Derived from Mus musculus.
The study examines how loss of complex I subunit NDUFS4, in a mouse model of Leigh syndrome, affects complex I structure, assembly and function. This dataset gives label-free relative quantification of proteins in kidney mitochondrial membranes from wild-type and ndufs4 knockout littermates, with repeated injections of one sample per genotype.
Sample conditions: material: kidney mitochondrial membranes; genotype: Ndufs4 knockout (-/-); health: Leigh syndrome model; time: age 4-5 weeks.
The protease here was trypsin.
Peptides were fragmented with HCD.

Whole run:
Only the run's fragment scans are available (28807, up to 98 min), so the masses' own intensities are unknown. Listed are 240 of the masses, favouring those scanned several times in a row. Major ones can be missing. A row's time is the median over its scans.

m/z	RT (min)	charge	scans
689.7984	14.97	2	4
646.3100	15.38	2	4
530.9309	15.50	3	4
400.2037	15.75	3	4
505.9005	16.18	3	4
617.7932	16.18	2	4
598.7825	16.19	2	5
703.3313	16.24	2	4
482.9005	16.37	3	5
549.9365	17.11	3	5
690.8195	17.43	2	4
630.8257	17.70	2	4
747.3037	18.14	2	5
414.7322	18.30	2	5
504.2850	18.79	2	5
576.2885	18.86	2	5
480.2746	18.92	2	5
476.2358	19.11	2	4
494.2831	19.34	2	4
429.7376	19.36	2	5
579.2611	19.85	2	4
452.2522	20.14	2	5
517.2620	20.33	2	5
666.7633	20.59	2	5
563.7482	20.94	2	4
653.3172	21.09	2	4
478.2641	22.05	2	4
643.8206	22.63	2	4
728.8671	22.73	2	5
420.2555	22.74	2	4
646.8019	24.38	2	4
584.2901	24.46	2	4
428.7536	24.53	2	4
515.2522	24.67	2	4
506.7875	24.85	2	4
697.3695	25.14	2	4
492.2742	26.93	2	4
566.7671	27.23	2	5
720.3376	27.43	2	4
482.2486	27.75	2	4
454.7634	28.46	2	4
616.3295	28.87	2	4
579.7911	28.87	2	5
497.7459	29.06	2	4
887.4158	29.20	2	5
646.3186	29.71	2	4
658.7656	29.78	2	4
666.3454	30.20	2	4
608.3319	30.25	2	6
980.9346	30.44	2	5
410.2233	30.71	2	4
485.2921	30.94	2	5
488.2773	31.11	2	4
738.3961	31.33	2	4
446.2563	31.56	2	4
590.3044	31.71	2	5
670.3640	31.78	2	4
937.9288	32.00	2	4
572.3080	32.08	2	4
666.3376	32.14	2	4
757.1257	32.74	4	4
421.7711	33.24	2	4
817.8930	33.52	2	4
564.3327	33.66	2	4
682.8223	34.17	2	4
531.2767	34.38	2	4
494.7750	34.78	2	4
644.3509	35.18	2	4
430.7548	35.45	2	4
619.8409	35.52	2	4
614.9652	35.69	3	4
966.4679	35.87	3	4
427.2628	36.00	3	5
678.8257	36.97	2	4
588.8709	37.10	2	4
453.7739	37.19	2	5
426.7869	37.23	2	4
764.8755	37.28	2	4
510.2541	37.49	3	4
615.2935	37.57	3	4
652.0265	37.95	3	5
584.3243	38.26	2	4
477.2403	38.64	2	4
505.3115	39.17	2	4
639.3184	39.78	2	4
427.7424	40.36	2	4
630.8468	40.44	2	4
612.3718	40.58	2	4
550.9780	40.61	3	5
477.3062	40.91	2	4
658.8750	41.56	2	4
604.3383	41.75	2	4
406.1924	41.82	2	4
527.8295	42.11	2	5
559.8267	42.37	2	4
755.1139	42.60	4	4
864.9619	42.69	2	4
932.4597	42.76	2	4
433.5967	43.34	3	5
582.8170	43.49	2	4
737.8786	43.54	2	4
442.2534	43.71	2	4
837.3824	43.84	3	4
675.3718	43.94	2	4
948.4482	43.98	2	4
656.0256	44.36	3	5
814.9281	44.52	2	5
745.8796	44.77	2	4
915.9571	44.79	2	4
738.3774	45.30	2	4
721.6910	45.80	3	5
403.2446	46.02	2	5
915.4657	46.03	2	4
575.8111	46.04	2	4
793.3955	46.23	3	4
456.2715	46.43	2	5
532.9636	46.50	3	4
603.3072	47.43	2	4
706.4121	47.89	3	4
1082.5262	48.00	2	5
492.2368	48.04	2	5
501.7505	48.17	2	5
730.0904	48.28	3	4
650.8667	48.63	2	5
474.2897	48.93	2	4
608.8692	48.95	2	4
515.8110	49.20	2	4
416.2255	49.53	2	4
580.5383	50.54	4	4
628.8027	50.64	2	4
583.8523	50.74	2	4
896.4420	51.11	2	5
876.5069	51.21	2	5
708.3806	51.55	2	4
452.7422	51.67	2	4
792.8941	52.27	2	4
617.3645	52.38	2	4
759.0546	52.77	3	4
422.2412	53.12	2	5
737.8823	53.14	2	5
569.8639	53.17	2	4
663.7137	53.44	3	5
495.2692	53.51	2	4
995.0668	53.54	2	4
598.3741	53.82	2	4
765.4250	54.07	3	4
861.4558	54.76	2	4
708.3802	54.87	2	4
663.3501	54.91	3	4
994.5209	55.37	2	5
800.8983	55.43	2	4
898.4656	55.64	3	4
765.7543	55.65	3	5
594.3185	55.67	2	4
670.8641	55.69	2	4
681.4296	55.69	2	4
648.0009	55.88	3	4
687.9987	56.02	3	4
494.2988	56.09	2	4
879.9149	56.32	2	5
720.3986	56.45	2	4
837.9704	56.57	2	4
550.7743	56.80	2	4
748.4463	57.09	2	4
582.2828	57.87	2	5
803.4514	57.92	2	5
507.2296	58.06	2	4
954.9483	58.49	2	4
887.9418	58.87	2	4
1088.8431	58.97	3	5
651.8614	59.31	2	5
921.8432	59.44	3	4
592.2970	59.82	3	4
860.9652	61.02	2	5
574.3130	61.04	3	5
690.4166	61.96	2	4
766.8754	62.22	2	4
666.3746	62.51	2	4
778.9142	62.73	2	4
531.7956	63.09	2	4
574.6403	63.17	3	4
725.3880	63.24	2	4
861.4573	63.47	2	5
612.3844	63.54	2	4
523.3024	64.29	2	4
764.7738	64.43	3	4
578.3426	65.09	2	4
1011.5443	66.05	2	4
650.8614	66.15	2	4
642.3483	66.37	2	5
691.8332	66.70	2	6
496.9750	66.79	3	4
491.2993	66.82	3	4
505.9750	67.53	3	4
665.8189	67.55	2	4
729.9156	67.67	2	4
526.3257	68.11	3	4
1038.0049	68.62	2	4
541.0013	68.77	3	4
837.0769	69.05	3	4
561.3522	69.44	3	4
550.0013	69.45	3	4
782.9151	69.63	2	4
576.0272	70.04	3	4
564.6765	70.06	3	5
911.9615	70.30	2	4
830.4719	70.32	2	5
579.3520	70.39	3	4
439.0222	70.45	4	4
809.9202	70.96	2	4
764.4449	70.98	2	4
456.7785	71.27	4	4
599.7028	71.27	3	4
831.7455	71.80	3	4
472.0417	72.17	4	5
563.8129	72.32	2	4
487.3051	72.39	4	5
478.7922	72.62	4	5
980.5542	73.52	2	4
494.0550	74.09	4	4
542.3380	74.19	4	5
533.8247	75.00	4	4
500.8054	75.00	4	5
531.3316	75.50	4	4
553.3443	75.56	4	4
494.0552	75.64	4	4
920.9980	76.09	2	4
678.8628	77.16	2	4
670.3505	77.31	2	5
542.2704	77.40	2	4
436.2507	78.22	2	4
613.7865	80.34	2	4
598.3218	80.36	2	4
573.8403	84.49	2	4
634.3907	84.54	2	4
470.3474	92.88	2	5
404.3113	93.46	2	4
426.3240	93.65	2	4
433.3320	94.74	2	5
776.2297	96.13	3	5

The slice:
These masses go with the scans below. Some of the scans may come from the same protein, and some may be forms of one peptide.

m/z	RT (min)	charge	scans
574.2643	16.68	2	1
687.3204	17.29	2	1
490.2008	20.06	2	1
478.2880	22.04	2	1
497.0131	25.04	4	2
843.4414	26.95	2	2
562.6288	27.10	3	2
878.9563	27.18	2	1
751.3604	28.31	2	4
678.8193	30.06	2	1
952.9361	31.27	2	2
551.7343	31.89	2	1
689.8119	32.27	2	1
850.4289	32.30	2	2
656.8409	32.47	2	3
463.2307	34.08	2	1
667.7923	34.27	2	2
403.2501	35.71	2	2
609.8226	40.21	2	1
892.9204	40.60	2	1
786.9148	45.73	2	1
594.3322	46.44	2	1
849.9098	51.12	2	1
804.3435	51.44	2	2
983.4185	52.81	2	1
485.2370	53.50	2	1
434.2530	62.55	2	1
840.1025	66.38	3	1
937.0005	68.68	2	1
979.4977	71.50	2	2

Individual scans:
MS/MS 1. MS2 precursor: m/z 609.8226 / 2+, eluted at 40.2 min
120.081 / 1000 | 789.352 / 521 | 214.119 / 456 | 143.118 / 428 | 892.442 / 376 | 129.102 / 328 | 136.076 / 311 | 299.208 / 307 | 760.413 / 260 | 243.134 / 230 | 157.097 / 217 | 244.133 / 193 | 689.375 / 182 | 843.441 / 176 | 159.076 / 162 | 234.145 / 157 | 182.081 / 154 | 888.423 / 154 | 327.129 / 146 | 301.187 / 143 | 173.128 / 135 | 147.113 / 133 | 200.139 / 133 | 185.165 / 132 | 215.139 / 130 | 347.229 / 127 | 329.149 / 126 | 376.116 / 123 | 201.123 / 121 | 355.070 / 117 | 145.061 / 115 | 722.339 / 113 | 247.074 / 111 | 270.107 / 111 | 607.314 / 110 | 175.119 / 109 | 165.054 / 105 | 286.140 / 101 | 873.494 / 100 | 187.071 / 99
Fragment ions:
a2+: 129.102
y1+: 147.113
b2+: 157.097
b3+: 214.119
y2+: 234.145
internal-GID: 286.140
y3+: 347.229
internal-DME: 376.116
y5+: 607.314
y6+: 722.339
y8+: 892.442
Likeliest peptide: VGGIGIDMEISK (confidence 99%)

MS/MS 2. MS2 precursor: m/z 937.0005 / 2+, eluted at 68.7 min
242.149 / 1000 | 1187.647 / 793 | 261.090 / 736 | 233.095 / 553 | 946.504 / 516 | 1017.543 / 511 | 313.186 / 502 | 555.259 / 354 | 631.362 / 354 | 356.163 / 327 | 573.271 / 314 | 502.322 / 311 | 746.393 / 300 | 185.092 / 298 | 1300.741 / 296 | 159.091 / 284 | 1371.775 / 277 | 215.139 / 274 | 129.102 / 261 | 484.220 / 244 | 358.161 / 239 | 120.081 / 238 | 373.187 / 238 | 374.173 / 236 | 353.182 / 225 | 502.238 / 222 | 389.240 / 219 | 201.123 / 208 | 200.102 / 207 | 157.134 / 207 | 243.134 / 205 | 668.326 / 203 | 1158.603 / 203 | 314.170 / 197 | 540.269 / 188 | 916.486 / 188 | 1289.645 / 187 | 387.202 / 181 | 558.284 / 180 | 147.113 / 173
Fragment ions:
y1-H2O+: 129.102
y1+: 147.113
internal-QA: 200.102
internal-SI: 201.123
internal-EL-CO: 215.139
a2+: 233.095
internal-LQ: 242.149
internal-EL: 243.134
b2+: 261.090
internal-LQA: 313.186
b3-H2O+: 356.163
internal-IDE: 358.161
b3+: 374.173
y3+: 389.240
b4-H2O+: 484.220
b4+: 502.238
y4+: 502.322
b5-H2O+: 555.259
b5+: 573.271
y5+: 631.362
y6+: 746.393
y8+: 946.504
y9+: 1017.543
y11+: 1187.647
y12+: 1300.741
y13+: 1371.775
Likeliest peptide: EMLQALGLASIDELIEK (confidence 99%)

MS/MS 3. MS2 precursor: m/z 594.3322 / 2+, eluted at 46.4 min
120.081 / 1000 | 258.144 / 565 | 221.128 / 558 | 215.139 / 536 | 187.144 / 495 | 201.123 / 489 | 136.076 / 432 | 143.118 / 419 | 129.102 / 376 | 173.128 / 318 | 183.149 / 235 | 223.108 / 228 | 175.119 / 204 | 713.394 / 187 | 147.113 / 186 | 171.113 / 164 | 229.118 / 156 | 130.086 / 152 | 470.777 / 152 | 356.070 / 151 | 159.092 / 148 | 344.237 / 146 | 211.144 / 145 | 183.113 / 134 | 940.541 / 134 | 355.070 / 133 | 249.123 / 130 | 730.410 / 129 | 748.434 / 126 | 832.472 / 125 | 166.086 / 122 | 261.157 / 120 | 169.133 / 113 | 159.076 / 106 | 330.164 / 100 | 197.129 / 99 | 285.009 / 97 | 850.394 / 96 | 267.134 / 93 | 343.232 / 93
Fragment ions:
y1-H2O+: 129.102
y1-NH3+: 130.086
a2+: 143.118
y1+: 147.113
b2+: 171.113
y2-H2O+: 258.144
Likeliest peptide: GLASIDELIEK (confidence 35%)

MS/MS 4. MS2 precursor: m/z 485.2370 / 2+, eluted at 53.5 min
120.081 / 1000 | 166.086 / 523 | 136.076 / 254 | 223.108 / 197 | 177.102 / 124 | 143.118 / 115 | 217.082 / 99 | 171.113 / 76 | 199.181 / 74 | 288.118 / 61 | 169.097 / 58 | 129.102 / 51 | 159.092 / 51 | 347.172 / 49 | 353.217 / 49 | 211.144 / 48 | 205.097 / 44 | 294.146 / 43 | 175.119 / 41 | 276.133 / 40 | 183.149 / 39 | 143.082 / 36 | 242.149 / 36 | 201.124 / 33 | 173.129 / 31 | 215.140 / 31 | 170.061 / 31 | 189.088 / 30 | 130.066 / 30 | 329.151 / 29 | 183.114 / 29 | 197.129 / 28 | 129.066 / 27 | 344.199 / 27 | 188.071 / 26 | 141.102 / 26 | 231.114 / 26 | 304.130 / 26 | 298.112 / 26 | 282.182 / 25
Fragment ions:
F immonium: 120.081
internal-AG: 129.066
b2+: 143.082
internal-GL-CO: 143.118
y1+: 166.086
internal-GL: 171.113
internal-LS-CO: 173.129
internal-LS-H2O: 183.114
internal-SE-CO: 189.088
internal-LS: 201.124
y2-H2O+: 205.097
internal-SE: 217.082
y2+: 223.108
y3-H2O+: 276.133
internal-SEA: 288.118
y3+: 294.146
b4+: 347.172
Likeliest peptide: AAFGLSEAGF (confidence 99%)

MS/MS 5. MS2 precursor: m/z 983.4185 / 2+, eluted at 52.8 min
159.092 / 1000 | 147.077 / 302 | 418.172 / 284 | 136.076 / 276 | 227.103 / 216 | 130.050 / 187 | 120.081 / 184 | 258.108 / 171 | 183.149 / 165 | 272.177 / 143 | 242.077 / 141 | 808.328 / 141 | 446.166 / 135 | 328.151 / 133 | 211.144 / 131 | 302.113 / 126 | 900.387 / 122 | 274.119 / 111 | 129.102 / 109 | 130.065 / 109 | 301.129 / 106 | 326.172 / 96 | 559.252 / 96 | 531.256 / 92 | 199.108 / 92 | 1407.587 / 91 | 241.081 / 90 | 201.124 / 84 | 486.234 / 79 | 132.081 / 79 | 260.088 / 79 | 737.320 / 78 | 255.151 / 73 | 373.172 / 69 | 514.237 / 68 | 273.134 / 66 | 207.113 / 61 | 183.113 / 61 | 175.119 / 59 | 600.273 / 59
Fragment ions:
y1-NH3+: 130.050
Y immonium: 136.076
y1+: 147.077
W immonium: 159.092
b3-H2O+: 242.077
y2-H2O+: 258.108
b3+: 260.088
internal-HY-CO: 273.134
internal-DW-CO: 274.119
internal-HY: 301.129
internal-DW: 302.113
a4+: 418.172
b4+: 446.166
a5+: 531.256
b5+: 559.252
y6+: 808.328
y12+: 1407.587
Likeliest peptide: GSDWLGDQDAIHYMTEQ (confidence 90%)

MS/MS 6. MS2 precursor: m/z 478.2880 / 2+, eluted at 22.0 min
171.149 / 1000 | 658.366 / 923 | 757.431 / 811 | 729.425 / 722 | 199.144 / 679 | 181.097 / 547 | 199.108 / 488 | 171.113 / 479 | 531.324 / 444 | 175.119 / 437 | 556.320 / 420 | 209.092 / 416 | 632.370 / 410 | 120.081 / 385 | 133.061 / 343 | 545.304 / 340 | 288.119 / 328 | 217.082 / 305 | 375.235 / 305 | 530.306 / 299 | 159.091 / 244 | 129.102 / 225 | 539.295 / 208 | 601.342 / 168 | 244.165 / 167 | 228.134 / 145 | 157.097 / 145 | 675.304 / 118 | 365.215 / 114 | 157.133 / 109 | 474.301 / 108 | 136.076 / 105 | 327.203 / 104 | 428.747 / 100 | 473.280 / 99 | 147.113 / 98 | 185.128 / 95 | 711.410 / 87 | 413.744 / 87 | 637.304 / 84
Fragment ions:
a2+: 171.149
y1+: 175.119
b2+: 199.144
internal-VGA: 228.134
internal-VVGA: 327.203
y5+: 473.280
y6+: 530.306
y7+: 601.342
y8+: 658.366
y9+: 757.431
Likeliest peptide: VVVGAGGAGLR (confidence 99%)

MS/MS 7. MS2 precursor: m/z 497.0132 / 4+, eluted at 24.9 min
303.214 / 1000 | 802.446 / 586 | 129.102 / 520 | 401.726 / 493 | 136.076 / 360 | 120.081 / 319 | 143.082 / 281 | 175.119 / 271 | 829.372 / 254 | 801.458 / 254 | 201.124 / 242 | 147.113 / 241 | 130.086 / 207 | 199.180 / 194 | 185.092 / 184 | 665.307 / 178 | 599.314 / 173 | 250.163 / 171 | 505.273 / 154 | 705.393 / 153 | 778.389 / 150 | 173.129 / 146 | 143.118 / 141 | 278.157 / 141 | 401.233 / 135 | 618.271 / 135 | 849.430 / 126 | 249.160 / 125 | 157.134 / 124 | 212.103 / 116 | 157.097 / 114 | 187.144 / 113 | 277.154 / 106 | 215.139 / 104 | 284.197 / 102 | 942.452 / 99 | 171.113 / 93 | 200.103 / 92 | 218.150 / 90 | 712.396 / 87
Fragment ions:
b2+: 143.082
y1+: 175.119
b3-H2O+: 212.103
y2+: 303.214
y7++: 401.726
y4+: 505.273
y6+: 705.393
y7+: 802.446
Likeliest peptide: AASGTKEDPNLVPSISN(deam)KR (confidence 90%)

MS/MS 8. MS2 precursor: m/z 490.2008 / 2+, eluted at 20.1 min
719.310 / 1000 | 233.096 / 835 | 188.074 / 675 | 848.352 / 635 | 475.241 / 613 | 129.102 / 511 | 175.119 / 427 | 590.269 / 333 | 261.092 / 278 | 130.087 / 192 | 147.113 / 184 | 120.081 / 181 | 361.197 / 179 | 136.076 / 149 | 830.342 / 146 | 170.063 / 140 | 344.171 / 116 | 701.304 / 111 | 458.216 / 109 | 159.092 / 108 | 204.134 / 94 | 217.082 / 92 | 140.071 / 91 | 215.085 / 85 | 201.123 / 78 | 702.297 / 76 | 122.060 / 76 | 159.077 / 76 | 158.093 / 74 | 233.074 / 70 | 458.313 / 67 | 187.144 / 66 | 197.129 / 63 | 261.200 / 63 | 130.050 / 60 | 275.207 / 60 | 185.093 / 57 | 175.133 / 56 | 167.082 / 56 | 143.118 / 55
Fragment ions:
y1-NH3+: 158.093
W immonium: 159.092
y1+: 175.119
a2+: 233.096
b2+: 261.092
y2-NH3+: 344.171
y2+: 361.197
y3-NH3+: 458.216
y3+: 475.241
y4+: 590.269
y5-H2O+: 701.304
y5+: 719.310
y6-H2O+: 830.342
y6+: 848.352
Likeliest peptide: MEEDNWR (confidence 99%)

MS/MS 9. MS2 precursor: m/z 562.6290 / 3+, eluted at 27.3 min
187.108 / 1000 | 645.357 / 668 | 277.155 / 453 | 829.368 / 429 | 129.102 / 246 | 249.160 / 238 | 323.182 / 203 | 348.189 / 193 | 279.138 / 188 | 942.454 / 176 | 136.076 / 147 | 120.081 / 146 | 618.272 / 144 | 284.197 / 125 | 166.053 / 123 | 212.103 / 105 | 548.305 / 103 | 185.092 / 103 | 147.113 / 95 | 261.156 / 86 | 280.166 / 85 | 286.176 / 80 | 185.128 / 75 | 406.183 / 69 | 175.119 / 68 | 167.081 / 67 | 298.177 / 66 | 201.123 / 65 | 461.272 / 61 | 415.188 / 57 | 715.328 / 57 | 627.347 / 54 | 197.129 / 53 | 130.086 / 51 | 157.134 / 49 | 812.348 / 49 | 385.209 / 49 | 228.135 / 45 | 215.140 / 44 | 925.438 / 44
Fragment ions:
y1-H2O+: 129.102
y1-NH3+: 130.086
y1+: 147.113
internal-PS-H2O: 167.081
internal-PS: 185.092
internal-VP: 197.129
internal-SI: 201.123
internal-PN: 212.103
internal-NL: 228.135
y2+: 261.156
internal-PSI-H2O: 280.166
internal-PSI: 298.177
y6++: 323.182
y3+: 348.189
internal-PSIS: 385.209
b8-H2O++: 406.183
b8++: 415.188
y4+: 461.272
y5+: 548.305
b6+: 618.272
y6-H2O+: 627.347
y6+: 645.357
b7+: 715.328
b8-NH3+: 812.348
b8+: 829.368
b9+: 942.454
Likeliest peptide: SGTKEDPNLVPSISNK (confidence 99%)

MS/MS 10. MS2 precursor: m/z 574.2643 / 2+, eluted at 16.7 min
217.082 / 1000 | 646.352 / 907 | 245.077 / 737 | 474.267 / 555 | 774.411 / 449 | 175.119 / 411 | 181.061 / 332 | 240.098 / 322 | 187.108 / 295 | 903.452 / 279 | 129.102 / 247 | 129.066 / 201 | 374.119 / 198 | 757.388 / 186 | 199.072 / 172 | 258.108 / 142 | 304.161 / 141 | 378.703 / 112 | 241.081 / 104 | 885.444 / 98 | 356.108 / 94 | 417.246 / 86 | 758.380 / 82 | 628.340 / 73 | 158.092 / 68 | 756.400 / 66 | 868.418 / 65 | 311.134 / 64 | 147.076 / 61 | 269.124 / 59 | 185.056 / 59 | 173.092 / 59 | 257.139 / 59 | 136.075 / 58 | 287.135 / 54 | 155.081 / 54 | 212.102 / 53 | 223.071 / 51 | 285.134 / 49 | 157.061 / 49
Fragment ions:
internal-AT-H2O: 155.081
y1-NH3+: 158.092
internal-AT: 173.092
y1+: 175.119
a2+: 217.082
internal-EQ-H2O: 240.098
b2+: 245.077
internal-EQ: 258.108
y2-NH3+: 287.135
y2+: 304.161
b3-H2O+: 356.108
b3+: 374.119
y7-H2O++: 378.703
y3+: 417.246
y4+: 474.267
y6-H2O+: 628.340
y6+: 646.352
y7-H2O+: 756.400
y7-NH3+: 757.388
y7+: 774.411
y8-H2O+: 885.444
y8+: 903.452
Likeliest peptide: DEEQATGLER (confidence 99%)

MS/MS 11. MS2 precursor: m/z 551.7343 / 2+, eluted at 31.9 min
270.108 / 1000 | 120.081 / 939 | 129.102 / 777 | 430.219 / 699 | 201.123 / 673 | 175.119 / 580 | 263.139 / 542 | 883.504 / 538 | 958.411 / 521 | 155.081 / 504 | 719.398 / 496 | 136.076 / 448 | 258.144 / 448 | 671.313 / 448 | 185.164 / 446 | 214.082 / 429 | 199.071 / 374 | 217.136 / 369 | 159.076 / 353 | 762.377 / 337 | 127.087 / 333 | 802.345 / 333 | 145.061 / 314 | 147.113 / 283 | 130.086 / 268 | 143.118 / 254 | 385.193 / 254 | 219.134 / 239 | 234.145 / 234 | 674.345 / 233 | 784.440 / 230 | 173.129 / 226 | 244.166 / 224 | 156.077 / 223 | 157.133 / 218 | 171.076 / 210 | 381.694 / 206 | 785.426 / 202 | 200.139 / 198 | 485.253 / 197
Fragment ions: no ion series assigned
Likeliest peptide: no reliable match

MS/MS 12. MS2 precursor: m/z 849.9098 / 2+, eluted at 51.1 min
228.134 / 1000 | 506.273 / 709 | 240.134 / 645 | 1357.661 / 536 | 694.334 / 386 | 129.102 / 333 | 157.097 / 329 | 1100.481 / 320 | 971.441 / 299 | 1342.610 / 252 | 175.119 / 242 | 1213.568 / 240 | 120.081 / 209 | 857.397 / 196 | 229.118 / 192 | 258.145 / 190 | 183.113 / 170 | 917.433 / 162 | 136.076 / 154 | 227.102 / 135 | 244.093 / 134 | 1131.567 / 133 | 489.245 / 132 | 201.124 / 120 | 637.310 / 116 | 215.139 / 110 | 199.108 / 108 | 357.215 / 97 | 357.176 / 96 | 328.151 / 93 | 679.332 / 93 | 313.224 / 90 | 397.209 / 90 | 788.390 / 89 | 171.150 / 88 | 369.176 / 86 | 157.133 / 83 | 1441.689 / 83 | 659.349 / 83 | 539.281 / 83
Fragment ions:
F immonium: 120.081
Y immonium: 136.076
y1+: 175.119
internal-VE-CO: 201.124
internal-VE: 229.118
b3-H2O+: 240.134
internal-EN: 244.093
b3+: 258.145
internal-LEN: 357.176
b4+: 357.215
y4-NH3+: 489.245
y4+: 506.273
y5+: 637.310
y6+: 694.334
y7+: 857.397
y8+: 971.441
y9+: 1100.481
y10+: 1213.568
y11+: 1342.610
y12+: 1441.689
Likeliest peptide: ASVVELENYGMPFSR (confidence 99%)

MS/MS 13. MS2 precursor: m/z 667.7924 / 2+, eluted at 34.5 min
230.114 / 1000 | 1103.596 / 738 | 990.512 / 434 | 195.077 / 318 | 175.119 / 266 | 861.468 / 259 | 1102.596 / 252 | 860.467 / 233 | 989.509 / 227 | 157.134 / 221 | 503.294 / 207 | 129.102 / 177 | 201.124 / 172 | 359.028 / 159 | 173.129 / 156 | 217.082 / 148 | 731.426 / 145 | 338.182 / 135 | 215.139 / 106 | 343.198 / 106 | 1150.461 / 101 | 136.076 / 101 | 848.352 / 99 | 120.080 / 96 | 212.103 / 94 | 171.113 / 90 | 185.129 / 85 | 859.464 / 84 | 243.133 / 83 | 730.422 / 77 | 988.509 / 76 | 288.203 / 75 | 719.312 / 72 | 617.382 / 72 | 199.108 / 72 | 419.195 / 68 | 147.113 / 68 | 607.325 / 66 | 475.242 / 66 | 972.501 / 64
Against scan 8, this peptide measures about 355.18 Da heavier. The peaks in common include that scan's y1+, y3+, y5+ and y6+.
Fragment ions:
a2+: 157.134
y1+: 175.119
b2+: 185.129
b4-H2O+: 338.182
y3+: 475.242
y5+: 719.312
y6+: 848.352
y9+: 1150.461
Likeliest peptide: ALGNMEEDNWR (confidence 85%)

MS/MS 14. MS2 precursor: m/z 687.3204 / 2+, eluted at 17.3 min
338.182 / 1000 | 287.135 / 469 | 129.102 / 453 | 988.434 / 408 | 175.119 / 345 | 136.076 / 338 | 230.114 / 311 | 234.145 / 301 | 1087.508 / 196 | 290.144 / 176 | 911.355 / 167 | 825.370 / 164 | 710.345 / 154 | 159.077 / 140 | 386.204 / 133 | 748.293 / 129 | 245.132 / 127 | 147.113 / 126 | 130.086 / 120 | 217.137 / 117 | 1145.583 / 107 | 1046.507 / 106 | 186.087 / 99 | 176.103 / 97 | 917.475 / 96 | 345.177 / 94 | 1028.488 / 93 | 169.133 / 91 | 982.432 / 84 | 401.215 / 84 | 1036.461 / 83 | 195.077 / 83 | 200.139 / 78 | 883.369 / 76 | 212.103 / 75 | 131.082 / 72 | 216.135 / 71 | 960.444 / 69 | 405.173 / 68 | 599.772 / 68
Fragment ions:
a2+: 131.082
Y immonium: 136.076
b2+: 159.077
y1+: 175.119
internal-GQ: 186.087
b3+: 287.135
y2+: 338.182
b4+: 386.204
y9-NH3++: 599.772
y5+: 710.345
y6+: 825.370
y7+: 988.434
b9+: 1036.461
y8+: 1087.508
Likeliest peptide: TGQVYDEKDYR (confidence 99%)

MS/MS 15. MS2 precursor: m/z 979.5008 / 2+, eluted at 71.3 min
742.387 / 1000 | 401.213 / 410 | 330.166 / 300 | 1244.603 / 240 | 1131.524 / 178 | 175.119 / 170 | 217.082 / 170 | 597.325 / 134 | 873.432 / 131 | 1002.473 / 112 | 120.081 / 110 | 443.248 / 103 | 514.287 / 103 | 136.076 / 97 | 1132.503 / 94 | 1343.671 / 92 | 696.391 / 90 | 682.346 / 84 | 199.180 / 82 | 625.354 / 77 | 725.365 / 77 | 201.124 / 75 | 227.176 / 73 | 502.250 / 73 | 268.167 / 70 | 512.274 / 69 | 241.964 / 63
Fragment ions:
F immonium: 120.081
y1+: 175.119
internal-IL-CO: 199.180
internal-TV: 201.124
b2+: 217.082
internal-IL: 227.176
b3+: 330.166
y3+: 401.213
b4+: 443.248
b5+: 514.287
b6-H2O+: 597.325
b7-H2O+: 696.391
y6-NH3+: 725.365
y6+: 742.387
y7+: 873.432
y8+: 1002.473
y9+: 1131.524
y10+: 1244.603
y11+: 1343.671
Likeliest peptide: TDILATVLEEMPPFPER (confidence 99%)

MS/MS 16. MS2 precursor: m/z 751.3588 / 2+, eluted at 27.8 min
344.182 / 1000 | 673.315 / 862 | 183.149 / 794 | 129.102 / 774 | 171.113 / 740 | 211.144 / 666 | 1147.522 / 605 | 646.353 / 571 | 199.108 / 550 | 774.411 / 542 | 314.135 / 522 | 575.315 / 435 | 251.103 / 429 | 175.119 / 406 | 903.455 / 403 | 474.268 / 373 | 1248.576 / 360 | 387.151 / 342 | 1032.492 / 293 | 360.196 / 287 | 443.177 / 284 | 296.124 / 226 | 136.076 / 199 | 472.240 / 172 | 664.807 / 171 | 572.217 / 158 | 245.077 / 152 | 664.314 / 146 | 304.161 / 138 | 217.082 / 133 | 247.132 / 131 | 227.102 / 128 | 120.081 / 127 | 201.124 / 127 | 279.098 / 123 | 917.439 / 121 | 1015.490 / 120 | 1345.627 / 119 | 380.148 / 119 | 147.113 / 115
Compared with scan 10, this peptide measures about 354.19 Da heavier. The peaks in common include that scan's y1+, y2+, y4+, y6+, y7+ and y8+.
Fragment ions:
a2+: 129.102
internal-GL: 171.113
y1+: 175.119
internal-PT: 199.108
internal-TD: 217.082
internal-DE: 245.077
internal-PTD-H2O: 296.124
y2+: 304.161
internal-PTD: 314.135
internal-EEQ: 387.151
internal-PTDE: 443.177
y4+: 474.268
internal-PTDEE: 572.217
y5+: 575.315
y6+: 646.353
y12-H2O++: 664.314
y12-NH3++: 664.807
y12++: 673.315
y7+: 774.411
y8+: 903.455
y9+: 1032.492
y10+: 1147.522
y11+: 1248.576
y12+: 1345.627
Likeliest peptide: GVPTDEEQATGLER (confidence 99%)

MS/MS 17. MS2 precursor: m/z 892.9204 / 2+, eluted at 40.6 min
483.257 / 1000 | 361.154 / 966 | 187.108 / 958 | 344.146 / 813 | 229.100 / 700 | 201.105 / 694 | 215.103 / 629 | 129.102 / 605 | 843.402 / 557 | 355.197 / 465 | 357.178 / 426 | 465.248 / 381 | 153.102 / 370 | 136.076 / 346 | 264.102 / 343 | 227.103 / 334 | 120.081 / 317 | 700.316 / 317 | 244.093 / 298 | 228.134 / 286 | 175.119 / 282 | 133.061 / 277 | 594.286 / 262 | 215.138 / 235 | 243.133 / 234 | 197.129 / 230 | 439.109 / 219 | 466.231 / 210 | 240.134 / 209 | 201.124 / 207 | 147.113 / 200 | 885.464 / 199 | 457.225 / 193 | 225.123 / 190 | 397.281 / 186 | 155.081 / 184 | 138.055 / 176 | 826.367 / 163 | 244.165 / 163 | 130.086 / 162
Fragment ions:
y1+: 133.061
a2+: 187.108
b2+: 215.103
y2+: 264.102
b3+: 344.146
internal-PEK: 355.197
internal-ELN: 357.178
y3+: 361.154
b4+: 457.225
internal-PEKQ: 483.257
b6+: 700.316
y7+: 843.402
Likeliest peptide: DVELNELEPEKQPMN (confidence 99%)

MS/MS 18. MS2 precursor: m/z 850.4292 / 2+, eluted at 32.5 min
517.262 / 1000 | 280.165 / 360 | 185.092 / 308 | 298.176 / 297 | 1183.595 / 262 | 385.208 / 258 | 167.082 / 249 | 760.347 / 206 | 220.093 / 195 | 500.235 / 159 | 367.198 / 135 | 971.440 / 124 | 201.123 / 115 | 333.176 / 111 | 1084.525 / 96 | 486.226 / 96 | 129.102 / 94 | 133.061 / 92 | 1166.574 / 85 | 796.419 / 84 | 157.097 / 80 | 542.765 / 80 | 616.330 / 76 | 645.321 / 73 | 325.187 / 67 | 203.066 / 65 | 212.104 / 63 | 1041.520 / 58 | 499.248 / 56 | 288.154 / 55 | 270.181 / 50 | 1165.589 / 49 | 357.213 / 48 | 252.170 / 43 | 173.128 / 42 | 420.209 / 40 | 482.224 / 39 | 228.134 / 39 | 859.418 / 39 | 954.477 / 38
Relative to scan 7, this peptide measures about 285.18 Da lighter. Shifted by that mass: scan 7's y4+ to 220.093 (y2+ here), y6+ to 420.209 (y4+ here), y7+ to 517.262 (y5+ here).
Fragment ions:
y1+: 133.061
internal-PS-CO: 157.097
internal-PS-H2O: 167.082
internal-SI-CO: 173.128
internal-PS: 185.092
internal-SI: 201.123
y2-NH3+: 203.066
b3-H2O+: 212.104
y2+: 220.093
internal-NL: 228.134
internal-PSI-H2O: 280.165
internal-SIS: 288.154
internal-PSI: 298.176
internal-PNL: 325.187
y3+: 333.176
internal-PSIS: 385.208
y4+: 420.209
b10++: 486.226
b6-NH3+: 499.248
y5-NH3+: 500.235
y5+: 517.262
b11++: 542.765
y6+: 616.330
b7+: 645.321
b8+: 760.347
b10+: 971.440
b11+: 1084.525
b12-H2O+: 1165.589
b12-NH3+: 1166.574
b12+: 1183.595
Likeliest peptide: AASGTKEDPNLVPSISN (confidence 99%)

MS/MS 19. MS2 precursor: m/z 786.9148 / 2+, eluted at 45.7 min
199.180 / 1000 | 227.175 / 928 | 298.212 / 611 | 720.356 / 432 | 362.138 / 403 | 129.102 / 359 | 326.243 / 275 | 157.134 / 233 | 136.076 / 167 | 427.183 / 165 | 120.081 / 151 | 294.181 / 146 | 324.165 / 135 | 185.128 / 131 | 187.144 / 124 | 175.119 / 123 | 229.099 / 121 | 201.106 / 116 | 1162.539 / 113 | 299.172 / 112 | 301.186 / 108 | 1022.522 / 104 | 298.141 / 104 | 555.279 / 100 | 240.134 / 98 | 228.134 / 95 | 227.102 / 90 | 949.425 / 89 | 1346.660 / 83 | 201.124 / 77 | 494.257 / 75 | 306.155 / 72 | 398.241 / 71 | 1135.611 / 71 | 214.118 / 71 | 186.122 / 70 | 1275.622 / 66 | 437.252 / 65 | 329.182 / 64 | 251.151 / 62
Fragment ions:
F immonium: 120.081
internal-IA-CO: 157.134
internal-IA: 185.128
internal-NV-CO: 186.122
a2+: 199.180
internal-NV: 214.118
internal-PE: 227.102
b2+: 227.175
internal-IN: 228.134
y2+: 294.181
internal-PEA: 298.141
b3+: 298.212
internal-AIN: 299.172
internal-AEK: 329.182
internal-AINV: 398.241
internal-PEAE: 427.183
y4+: 494.257
internal-PEAEK: 555.279
y6+: 720.356
y8+: 949.425
y10+: 1162.539
y11+: 1275.622
y12+: 1346.660
Likeliest peptide: IIAINVNDPEAEKF (confidence 99%)

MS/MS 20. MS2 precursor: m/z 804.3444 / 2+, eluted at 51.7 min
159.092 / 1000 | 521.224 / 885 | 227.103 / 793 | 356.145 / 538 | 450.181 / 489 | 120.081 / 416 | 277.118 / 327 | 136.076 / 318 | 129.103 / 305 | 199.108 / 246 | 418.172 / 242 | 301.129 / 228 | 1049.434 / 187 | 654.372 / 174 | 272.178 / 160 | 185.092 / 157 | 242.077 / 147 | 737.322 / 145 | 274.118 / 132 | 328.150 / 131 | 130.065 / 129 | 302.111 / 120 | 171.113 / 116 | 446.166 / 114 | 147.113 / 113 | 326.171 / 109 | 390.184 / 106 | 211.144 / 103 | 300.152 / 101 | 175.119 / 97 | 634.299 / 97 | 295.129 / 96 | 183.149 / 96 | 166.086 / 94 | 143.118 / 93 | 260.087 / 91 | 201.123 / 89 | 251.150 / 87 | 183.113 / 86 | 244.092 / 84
Compared with scan 5, the neutral mass is about 358.15 Da lighter. Shared peaks include scan 5's b3+ and b4+. Shifted by that mass: that scan's y6+ to 450.181 (y3+ here), y12+ to 1049.434 (y9+ here).
Fragment ions:
Y immonium: 136.076
W immonium: 159.092
b3-H2O+: 242.077
b3+: 260.087
internal-DAI: 300.152
a4+: 418.172
b4+: 446.166
y3+: 450.181
y5+: 634.299
y9+: 1049.434
Likeliest peptide: GSDWLGDQDAIHYM (confidence 85%)

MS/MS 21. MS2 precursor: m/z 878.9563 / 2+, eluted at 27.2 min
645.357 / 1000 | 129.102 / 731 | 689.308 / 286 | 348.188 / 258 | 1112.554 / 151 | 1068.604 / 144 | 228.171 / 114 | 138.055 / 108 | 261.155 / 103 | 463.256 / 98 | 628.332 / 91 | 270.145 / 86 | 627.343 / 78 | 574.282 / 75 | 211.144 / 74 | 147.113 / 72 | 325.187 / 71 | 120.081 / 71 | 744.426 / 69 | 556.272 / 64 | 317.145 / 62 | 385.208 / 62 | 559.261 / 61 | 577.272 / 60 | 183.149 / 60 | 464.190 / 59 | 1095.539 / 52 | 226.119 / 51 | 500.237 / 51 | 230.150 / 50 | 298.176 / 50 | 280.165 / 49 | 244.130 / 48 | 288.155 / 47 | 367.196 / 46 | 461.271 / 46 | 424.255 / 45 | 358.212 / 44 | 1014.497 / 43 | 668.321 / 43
Against scan 9, this peptide measures about 71.03 Da heavier. The peaks in common include scan 9's y1+, y2+, y3+, y4+ and y6+. Moved by the same mass: that scan's b6+ to 689.308 (b7+ here).
Fragment ions:
y1-H2O+: 129.102
y1+: 147.113
internal-TK: 230.150
y2-NH3+: 244.130
y2+: 261.155
internal-SIS-H2O: 270.145
internal-PSI-H2O: 280.165
internal-SIS: 288.155
internal-PSI: 298.176
b4+: 317.145
internal-PNL: 325.187
y3+: 348.188
internal-PSIS: 385.208
internal-PNLV: 424.255
y4+: 461.271
b6-H2O+: 556.272
b6+: 574.282
y6-H2O+: 627.343
y6-NH3+: 628.332
y6+: 645.357
b7+: 689.308
y7+: 744.426
y10+: 1068.604
b11-NH3+: 1095.539
b11+: 1112.554
Likeliest peptide: ASGTKEDPNLVPSISNK (confidence 99%)

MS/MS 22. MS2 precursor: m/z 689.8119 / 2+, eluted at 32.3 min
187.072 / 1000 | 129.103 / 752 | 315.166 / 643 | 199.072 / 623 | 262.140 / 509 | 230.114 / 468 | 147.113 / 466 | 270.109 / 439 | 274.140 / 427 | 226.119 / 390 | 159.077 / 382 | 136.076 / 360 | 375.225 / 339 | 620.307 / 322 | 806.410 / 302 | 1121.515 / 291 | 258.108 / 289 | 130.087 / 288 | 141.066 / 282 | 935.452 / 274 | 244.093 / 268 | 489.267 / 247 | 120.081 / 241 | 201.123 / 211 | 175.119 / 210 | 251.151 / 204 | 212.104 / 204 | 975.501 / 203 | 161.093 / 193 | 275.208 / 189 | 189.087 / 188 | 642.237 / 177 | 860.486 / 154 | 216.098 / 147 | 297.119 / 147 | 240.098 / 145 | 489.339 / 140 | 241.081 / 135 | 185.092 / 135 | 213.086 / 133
Fragment ions:
y1-H2O+: 129.103
y1-NH3+: 130.087
y1+: 147.113
a2+: 159.077
b2+: 187.072
a3+: 230.114
b3-H2O+: 240.098
b3-NH3+: 241.081
internal-N(deam)AG: 244.093
b3+: 258.108
y2+: 262.140
b4-H2O+: 297.119
y3+: 375.225
y4+: 489.267
y5+: 620.307
b7-H2O+: 642.237
y7+: 806.410
y8+: 935.452
y10+: 1121.515
Likeliest peptide: AN(deam)AGEESVMNLDK (confidence 98%)

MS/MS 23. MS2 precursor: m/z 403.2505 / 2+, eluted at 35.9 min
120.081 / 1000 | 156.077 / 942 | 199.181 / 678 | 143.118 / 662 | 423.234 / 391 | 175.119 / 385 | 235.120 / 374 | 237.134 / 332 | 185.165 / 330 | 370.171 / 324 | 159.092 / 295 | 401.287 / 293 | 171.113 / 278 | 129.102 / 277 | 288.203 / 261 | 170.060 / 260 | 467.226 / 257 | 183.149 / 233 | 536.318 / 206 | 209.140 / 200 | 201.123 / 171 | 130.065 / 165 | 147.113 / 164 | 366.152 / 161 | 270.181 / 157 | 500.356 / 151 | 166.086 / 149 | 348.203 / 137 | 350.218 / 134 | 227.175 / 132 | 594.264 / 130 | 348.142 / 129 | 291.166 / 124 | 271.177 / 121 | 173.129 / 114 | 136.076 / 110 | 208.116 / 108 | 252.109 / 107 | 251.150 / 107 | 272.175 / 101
Fragment ions:
a2+: 143.118
y1+: 156.077
b2+: 171.113
y2-H2O+: 251.150
b3+: 270.181
y3-H2O+: 348.203
y4+: 423.234
y5+: 536.318
Likeliest peptide: GLVLGPIH (confidence 95%)

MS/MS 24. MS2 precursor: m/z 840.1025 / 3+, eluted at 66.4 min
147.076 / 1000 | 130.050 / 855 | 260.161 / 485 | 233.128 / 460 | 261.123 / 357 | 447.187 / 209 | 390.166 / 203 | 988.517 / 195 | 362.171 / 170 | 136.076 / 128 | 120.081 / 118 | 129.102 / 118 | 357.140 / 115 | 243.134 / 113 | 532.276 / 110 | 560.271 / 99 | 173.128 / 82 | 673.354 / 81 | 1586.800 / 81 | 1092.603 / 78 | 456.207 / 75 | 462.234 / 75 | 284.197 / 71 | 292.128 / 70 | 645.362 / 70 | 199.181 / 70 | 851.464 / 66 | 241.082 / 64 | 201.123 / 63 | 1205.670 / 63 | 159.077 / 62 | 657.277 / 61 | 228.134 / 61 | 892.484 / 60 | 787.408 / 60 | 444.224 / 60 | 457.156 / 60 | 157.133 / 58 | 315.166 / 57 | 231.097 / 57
Fragment ions:
y1-NH3+: 130.050
Y immonium: 136.076
y1+: 147.076
internal-SL-CO: 173.128
internal-SL: 201.123
internal-NL: 228.134
a2+: 231.097
internal-PY-CO: 233.128
b2-H2O+: 241.082
y2-NH3+: 243.134
y2+: 260.161
internal-PY: 261.123
internal-GLL: 284.197
internal-NLS: 315.166
internal-PYE: 390.166
internal-PYEG: 447.187
b4-H2O+: 457.156
internal-PYEGL: 560.271
b6-H2O+: 657.277
internal-PYEGLL: 673.354
b14+: 1586.800
Likeliest peptide: EEDTSLKLENLSLNPYEGLLLQ (confidence 60%)

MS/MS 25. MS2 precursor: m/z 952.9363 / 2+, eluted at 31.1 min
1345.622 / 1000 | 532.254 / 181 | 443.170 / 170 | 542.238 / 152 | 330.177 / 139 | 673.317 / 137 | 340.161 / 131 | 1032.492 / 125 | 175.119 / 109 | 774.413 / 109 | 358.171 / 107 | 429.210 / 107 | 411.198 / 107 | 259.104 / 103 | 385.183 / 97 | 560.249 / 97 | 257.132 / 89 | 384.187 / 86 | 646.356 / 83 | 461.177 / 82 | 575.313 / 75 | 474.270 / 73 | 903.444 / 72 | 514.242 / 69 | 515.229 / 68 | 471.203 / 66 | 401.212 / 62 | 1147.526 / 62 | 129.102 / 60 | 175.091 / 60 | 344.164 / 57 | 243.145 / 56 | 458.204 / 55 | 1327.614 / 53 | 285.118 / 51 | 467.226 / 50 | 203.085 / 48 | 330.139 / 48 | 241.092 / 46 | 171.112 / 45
Against scan 16, this peptide measures about 403.15 Da heavier. The peaks in common include scan 16's y5+, y6+, y7+, y8+, y9+, y10+, y12+ and y12++.
Fragment ions:
internal-GL: 171.112
a2+: 175.091
y1+: 175.119
b2+: 203.085
internal-SGGG: 259.104
internal-QATG: 358.171
b6-H2O+: 443.170
b6+: 461.177
y4+: 474.270
a7+: 532.254
b7-H2O+: 542.238
b7+: 560.249
y5+: 575.313
y6+: 646.356
y12++: 673.317
y7+: 774.413
y8+: 903.444
y9+: 1032.492
y10+: 1147.526
y12-H2O+: 1327.614
y12+: 1345.622
Likeliest peptide: MASGGGVPTDEEQATGLER (confidence 99%)

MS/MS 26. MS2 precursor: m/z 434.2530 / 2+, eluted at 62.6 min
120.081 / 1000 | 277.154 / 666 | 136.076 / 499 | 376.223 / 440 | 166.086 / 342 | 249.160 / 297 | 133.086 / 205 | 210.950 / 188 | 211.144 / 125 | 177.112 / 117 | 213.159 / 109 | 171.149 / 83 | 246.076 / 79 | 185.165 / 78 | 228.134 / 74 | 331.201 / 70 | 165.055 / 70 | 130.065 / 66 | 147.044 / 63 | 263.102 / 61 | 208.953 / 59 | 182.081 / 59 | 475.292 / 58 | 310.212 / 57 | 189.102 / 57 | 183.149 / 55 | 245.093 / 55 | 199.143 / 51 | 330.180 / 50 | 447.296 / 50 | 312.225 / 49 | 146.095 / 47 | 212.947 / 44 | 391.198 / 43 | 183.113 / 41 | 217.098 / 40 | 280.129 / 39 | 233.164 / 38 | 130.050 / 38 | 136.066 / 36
Fragment ions:
F immonium: 120.081
Y immonium: 136.076
y1+: 166.086
internal-VV-CO: 171.149
internal-LV-CO: 185.165
internal-VV: 199.143
internal-LV: 213.159
internal-LN: 228.134
a2+: 249.160
y2-NH3+: 263.102
b2+: 277.154
y2+: 280.129
internal-LVV: 312.225
b3+: 376.223
a4+: 447.296
b4+: 475.292
Likeliest peptide: YLVVLNF (confidence 95%)

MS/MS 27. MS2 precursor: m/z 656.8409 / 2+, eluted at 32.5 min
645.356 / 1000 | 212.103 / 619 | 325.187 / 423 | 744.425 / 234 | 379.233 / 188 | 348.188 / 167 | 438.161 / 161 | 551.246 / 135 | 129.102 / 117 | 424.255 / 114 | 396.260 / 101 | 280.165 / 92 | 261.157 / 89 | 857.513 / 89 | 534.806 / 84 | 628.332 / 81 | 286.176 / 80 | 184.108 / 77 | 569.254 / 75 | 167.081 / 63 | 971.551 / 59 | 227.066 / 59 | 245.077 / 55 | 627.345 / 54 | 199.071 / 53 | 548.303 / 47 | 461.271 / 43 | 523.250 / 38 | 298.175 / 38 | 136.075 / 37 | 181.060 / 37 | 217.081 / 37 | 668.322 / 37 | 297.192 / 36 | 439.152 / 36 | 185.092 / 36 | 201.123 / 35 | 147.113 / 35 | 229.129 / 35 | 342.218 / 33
Against scan 9, this peptide measures about 373.20 Da lighter. The peaks in common include that scan's y1+, y2+, y3+, y4+, y5+ and y6+. Moved by the same mass: that scan's b6+ to 245.077 (b2+ here), b9+ to 569.254 (b5+ here).
Fragment ions:
y1-H2O+: 129.102
y1+: 147.113
internal-PS-H2O: 167.081
internal-PN-CO: 184.108
internal-PS: 185.092
internal-SI: 201.123
internal-PN: 212.103
a2+: 217.081
b2-H2O+: 227.066
b2+: 245.077
y2+: 261.157
internal-PSI-H2O: 280.165
internal-PSI: 298.175
internal-PNL: 325.187
y3+: 348.188
internal-PNLV: 424.255
b4-H2O+: 438.161
y4+: 461.271
y10++: 534.806
y5+: 548.303
b5-H2O+: 551.246
b5+: 569.254
y6-H2O+: 627.345
y6-NH3+: 628.332
y6+: 645.356
b6+: 668.322
y7+: 744.425
y8+: 857.513
y9+: 971.551
Likeliest peptide: EDPNLVPSISNK (confidence 99%)

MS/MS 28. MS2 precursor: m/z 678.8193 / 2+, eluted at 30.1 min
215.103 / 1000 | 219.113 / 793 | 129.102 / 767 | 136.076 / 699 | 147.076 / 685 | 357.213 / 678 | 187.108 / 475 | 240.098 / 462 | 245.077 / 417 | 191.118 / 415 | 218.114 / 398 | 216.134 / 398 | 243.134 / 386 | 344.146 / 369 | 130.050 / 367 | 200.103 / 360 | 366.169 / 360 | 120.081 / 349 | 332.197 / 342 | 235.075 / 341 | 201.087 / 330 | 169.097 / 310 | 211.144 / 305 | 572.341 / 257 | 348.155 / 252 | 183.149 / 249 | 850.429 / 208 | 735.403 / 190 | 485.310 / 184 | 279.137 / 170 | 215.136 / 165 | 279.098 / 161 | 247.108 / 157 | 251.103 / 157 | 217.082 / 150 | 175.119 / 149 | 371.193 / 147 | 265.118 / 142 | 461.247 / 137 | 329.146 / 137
Fragment ions:
y1-NH3+: 130.050
Y immonium: 136.076
y1+: 147.076
a2+: 187.108
b2+: 215.103
y2-NH3+: 243.134
b3+: 344.146
y3+: 357.213
y4+: 485.310
y5+: 572.341
y6+: 735.403
y7+: 850.429
Likeliest peptide: VDEYDYSKPIQ (confidence 99%)

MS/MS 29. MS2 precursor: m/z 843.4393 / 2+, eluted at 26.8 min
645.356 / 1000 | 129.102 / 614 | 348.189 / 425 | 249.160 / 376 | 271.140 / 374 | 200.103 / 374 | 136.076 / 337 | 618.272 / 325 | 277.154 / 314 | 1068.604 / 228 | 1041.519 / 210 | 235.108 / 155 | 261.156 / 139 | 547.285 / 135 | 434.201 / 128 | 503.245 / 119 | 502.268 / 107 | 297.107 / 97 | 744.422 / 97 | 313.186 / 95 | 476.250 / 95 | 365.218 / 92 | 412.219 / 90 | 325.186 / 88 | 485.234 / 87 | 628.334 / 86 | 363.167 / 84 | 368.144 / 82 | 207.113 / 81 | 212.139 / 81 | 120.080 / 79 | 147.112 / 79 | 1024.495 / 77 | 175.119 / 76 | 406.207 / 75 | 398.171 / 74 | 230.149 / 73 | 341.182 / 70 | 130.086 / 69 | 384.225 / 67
Same neutral mass as scan 9, in a different charge state and at about the same time. Shared peaks include that scan's b6+, y1+, y2+, y3+ and y6+.
Fragment ions:
y1-H2O+: 129.102
y1-NH3+: 130.086
y1+: 147.112
internal-TK-H2O: 212.139
internal-TK: 230.149
y2+: 261.156
internal-PNL: 325.186
y3+: 348.189
b5-H2O+: 485.234
b5+: 503.245
b6+: 618.272
y6-NH3+: 628.334
y6+: 645.356
y7+: 744.422
b10-NH3+: 1024.495
b10+: 1041.519
y10+: 1068.604
Likeliest peptide: SGTKEDPNLVPSISNK (confidence 90%)

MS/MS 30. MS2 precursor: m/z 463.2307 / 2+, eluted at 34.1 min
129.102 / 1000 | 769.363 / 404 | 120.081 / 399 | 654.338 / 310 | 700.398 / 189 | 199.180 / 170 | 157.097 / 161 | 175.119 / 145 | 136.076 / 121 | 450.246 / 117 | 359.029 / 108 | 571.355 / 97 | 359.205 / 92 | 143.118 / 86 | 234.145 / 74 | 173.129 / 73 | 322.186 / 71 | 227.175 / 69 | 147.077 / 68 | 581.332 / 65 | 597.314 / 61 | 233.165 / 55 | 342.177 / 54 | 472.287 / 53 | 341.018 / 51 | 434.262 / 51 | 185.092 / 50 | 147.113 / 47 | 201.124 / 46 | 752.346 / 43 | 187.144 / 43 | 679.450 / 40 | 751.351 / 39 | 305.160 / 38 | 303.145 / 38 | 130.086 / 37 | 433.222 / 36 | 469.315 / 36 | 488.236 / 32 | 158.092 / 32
Fragment ions:
F immonium: 120.081
a2+: 129.102
b2+: 157.097
y1-NH3+: 158.092
y1+: 175.119
y2-NH3+: 305.160
y2+: 322.186
y3-NH3+: 433.222
y3+: 450.246
y4+: 597.314
y5+: 654.338
y6+: 769.363
Likeliest peptide: GVDGFQFR (confidence 99%)

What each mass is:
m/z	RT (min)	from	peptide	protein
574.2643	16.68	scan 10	DEEQATGLER	Cox5b
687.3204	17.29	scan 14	TGQVYDEKDYR	Ndufs6
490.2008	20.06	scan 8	MEEDNWR	Sdha
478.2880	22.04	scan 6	VVVGAGGAGLR	Sdha
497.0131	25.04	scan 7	AASGTKEDPNLVPSISN(deam)KR	Cox5b
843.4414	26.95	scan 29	SGTKEDPNLVPSISNK	Cox5b
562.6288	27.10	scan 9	SGTKEDPNLVPSISNK	Cox5b
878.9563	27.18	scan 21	ASGTKEDPNLVPSISNK	Cox5b
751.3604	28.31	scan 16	GVPTDEEQATGLER	Cox5b
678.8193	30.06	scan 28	VDEYDYSKPIQ	Sdha
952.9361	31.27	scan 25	MASGGGVPTDEEQATGLER	Cox5b
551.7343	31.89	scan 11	unknown	-
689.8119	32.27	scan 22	AN(deam)AGEESVMNLDK	Sdha
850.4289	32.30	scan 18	AASGTKEDPNLVPSISN	Cox5b
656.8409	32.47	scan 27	EDPNLVPSISNK	Cox5b
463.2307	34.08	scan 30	GVDGFQFR	Slc3a2
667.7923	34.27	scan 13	ALGNMEEDNWR	Sdha
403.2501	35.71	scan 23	GLVLGPIH	Slc3a2
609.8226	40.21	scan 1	VGGIGIDMEISK	Dld
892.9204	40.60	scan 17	DVELNELEPEKQPMN	Slc3a2
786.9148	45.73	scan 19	IIAINVNDPEAEKF	Ppa2
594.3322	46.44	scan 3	GLASIDELIEK (only a guess)	Gldc, if the peptide is right
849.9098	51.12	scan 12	ASVVELENYGMPFSR	Sdha
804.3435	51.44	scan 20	GSDWLGDQDAIHYM	Sdha
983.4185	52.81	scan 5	GSDWLGDQDAIHYMTEQ	Sdha
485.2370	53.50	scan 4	AAFGLSEAGF	Sdha
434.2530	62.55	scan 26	YLVVLNF	Slc3a2 (or a close relative)
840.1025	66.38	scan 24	EEDTSLKLENLSLNPYEGLLLQ (uncertain)	Slc3a2, if the peptide is right
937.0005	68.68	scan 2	EMLQALGLASIDELIEK	Gldc
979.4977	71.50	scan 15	TDILATVLEEMPPFPER	Ap2a2

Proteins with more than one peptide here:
- Scans 4, 5, 6, 8, 12, 13, 20, 22 and 28: 9 peptides of Succinate dehydrogenase [ubiquinone] flavoprotein subunit, mitochondrial (Sdha, Q8K2B3). These scans cover residues 65-85, 110-120, 129-145, 148-162, 486-498 and 601-611 of its 664 residues.
- Scans 7, 9, 10, 16, 18, 21, 25, 27 and 29: 8 peptides of Cytochrome c oxidase subunit 5B, mitochondrial (Cox5b, P19536). These scans cover residues 30-48 and 68-86 of its 128 residues.
- Scans 17, 23, 26 and 30: 4 peptides of Amino acid transporter heavy chain SLC3A2 (Slc3a2, P10852). These scans cover residues 11-25, 151-158, 235-242 and 456-462 of its 526 residues. 1 of the peptides could also come from a close relative. Scan 24 may belong here too.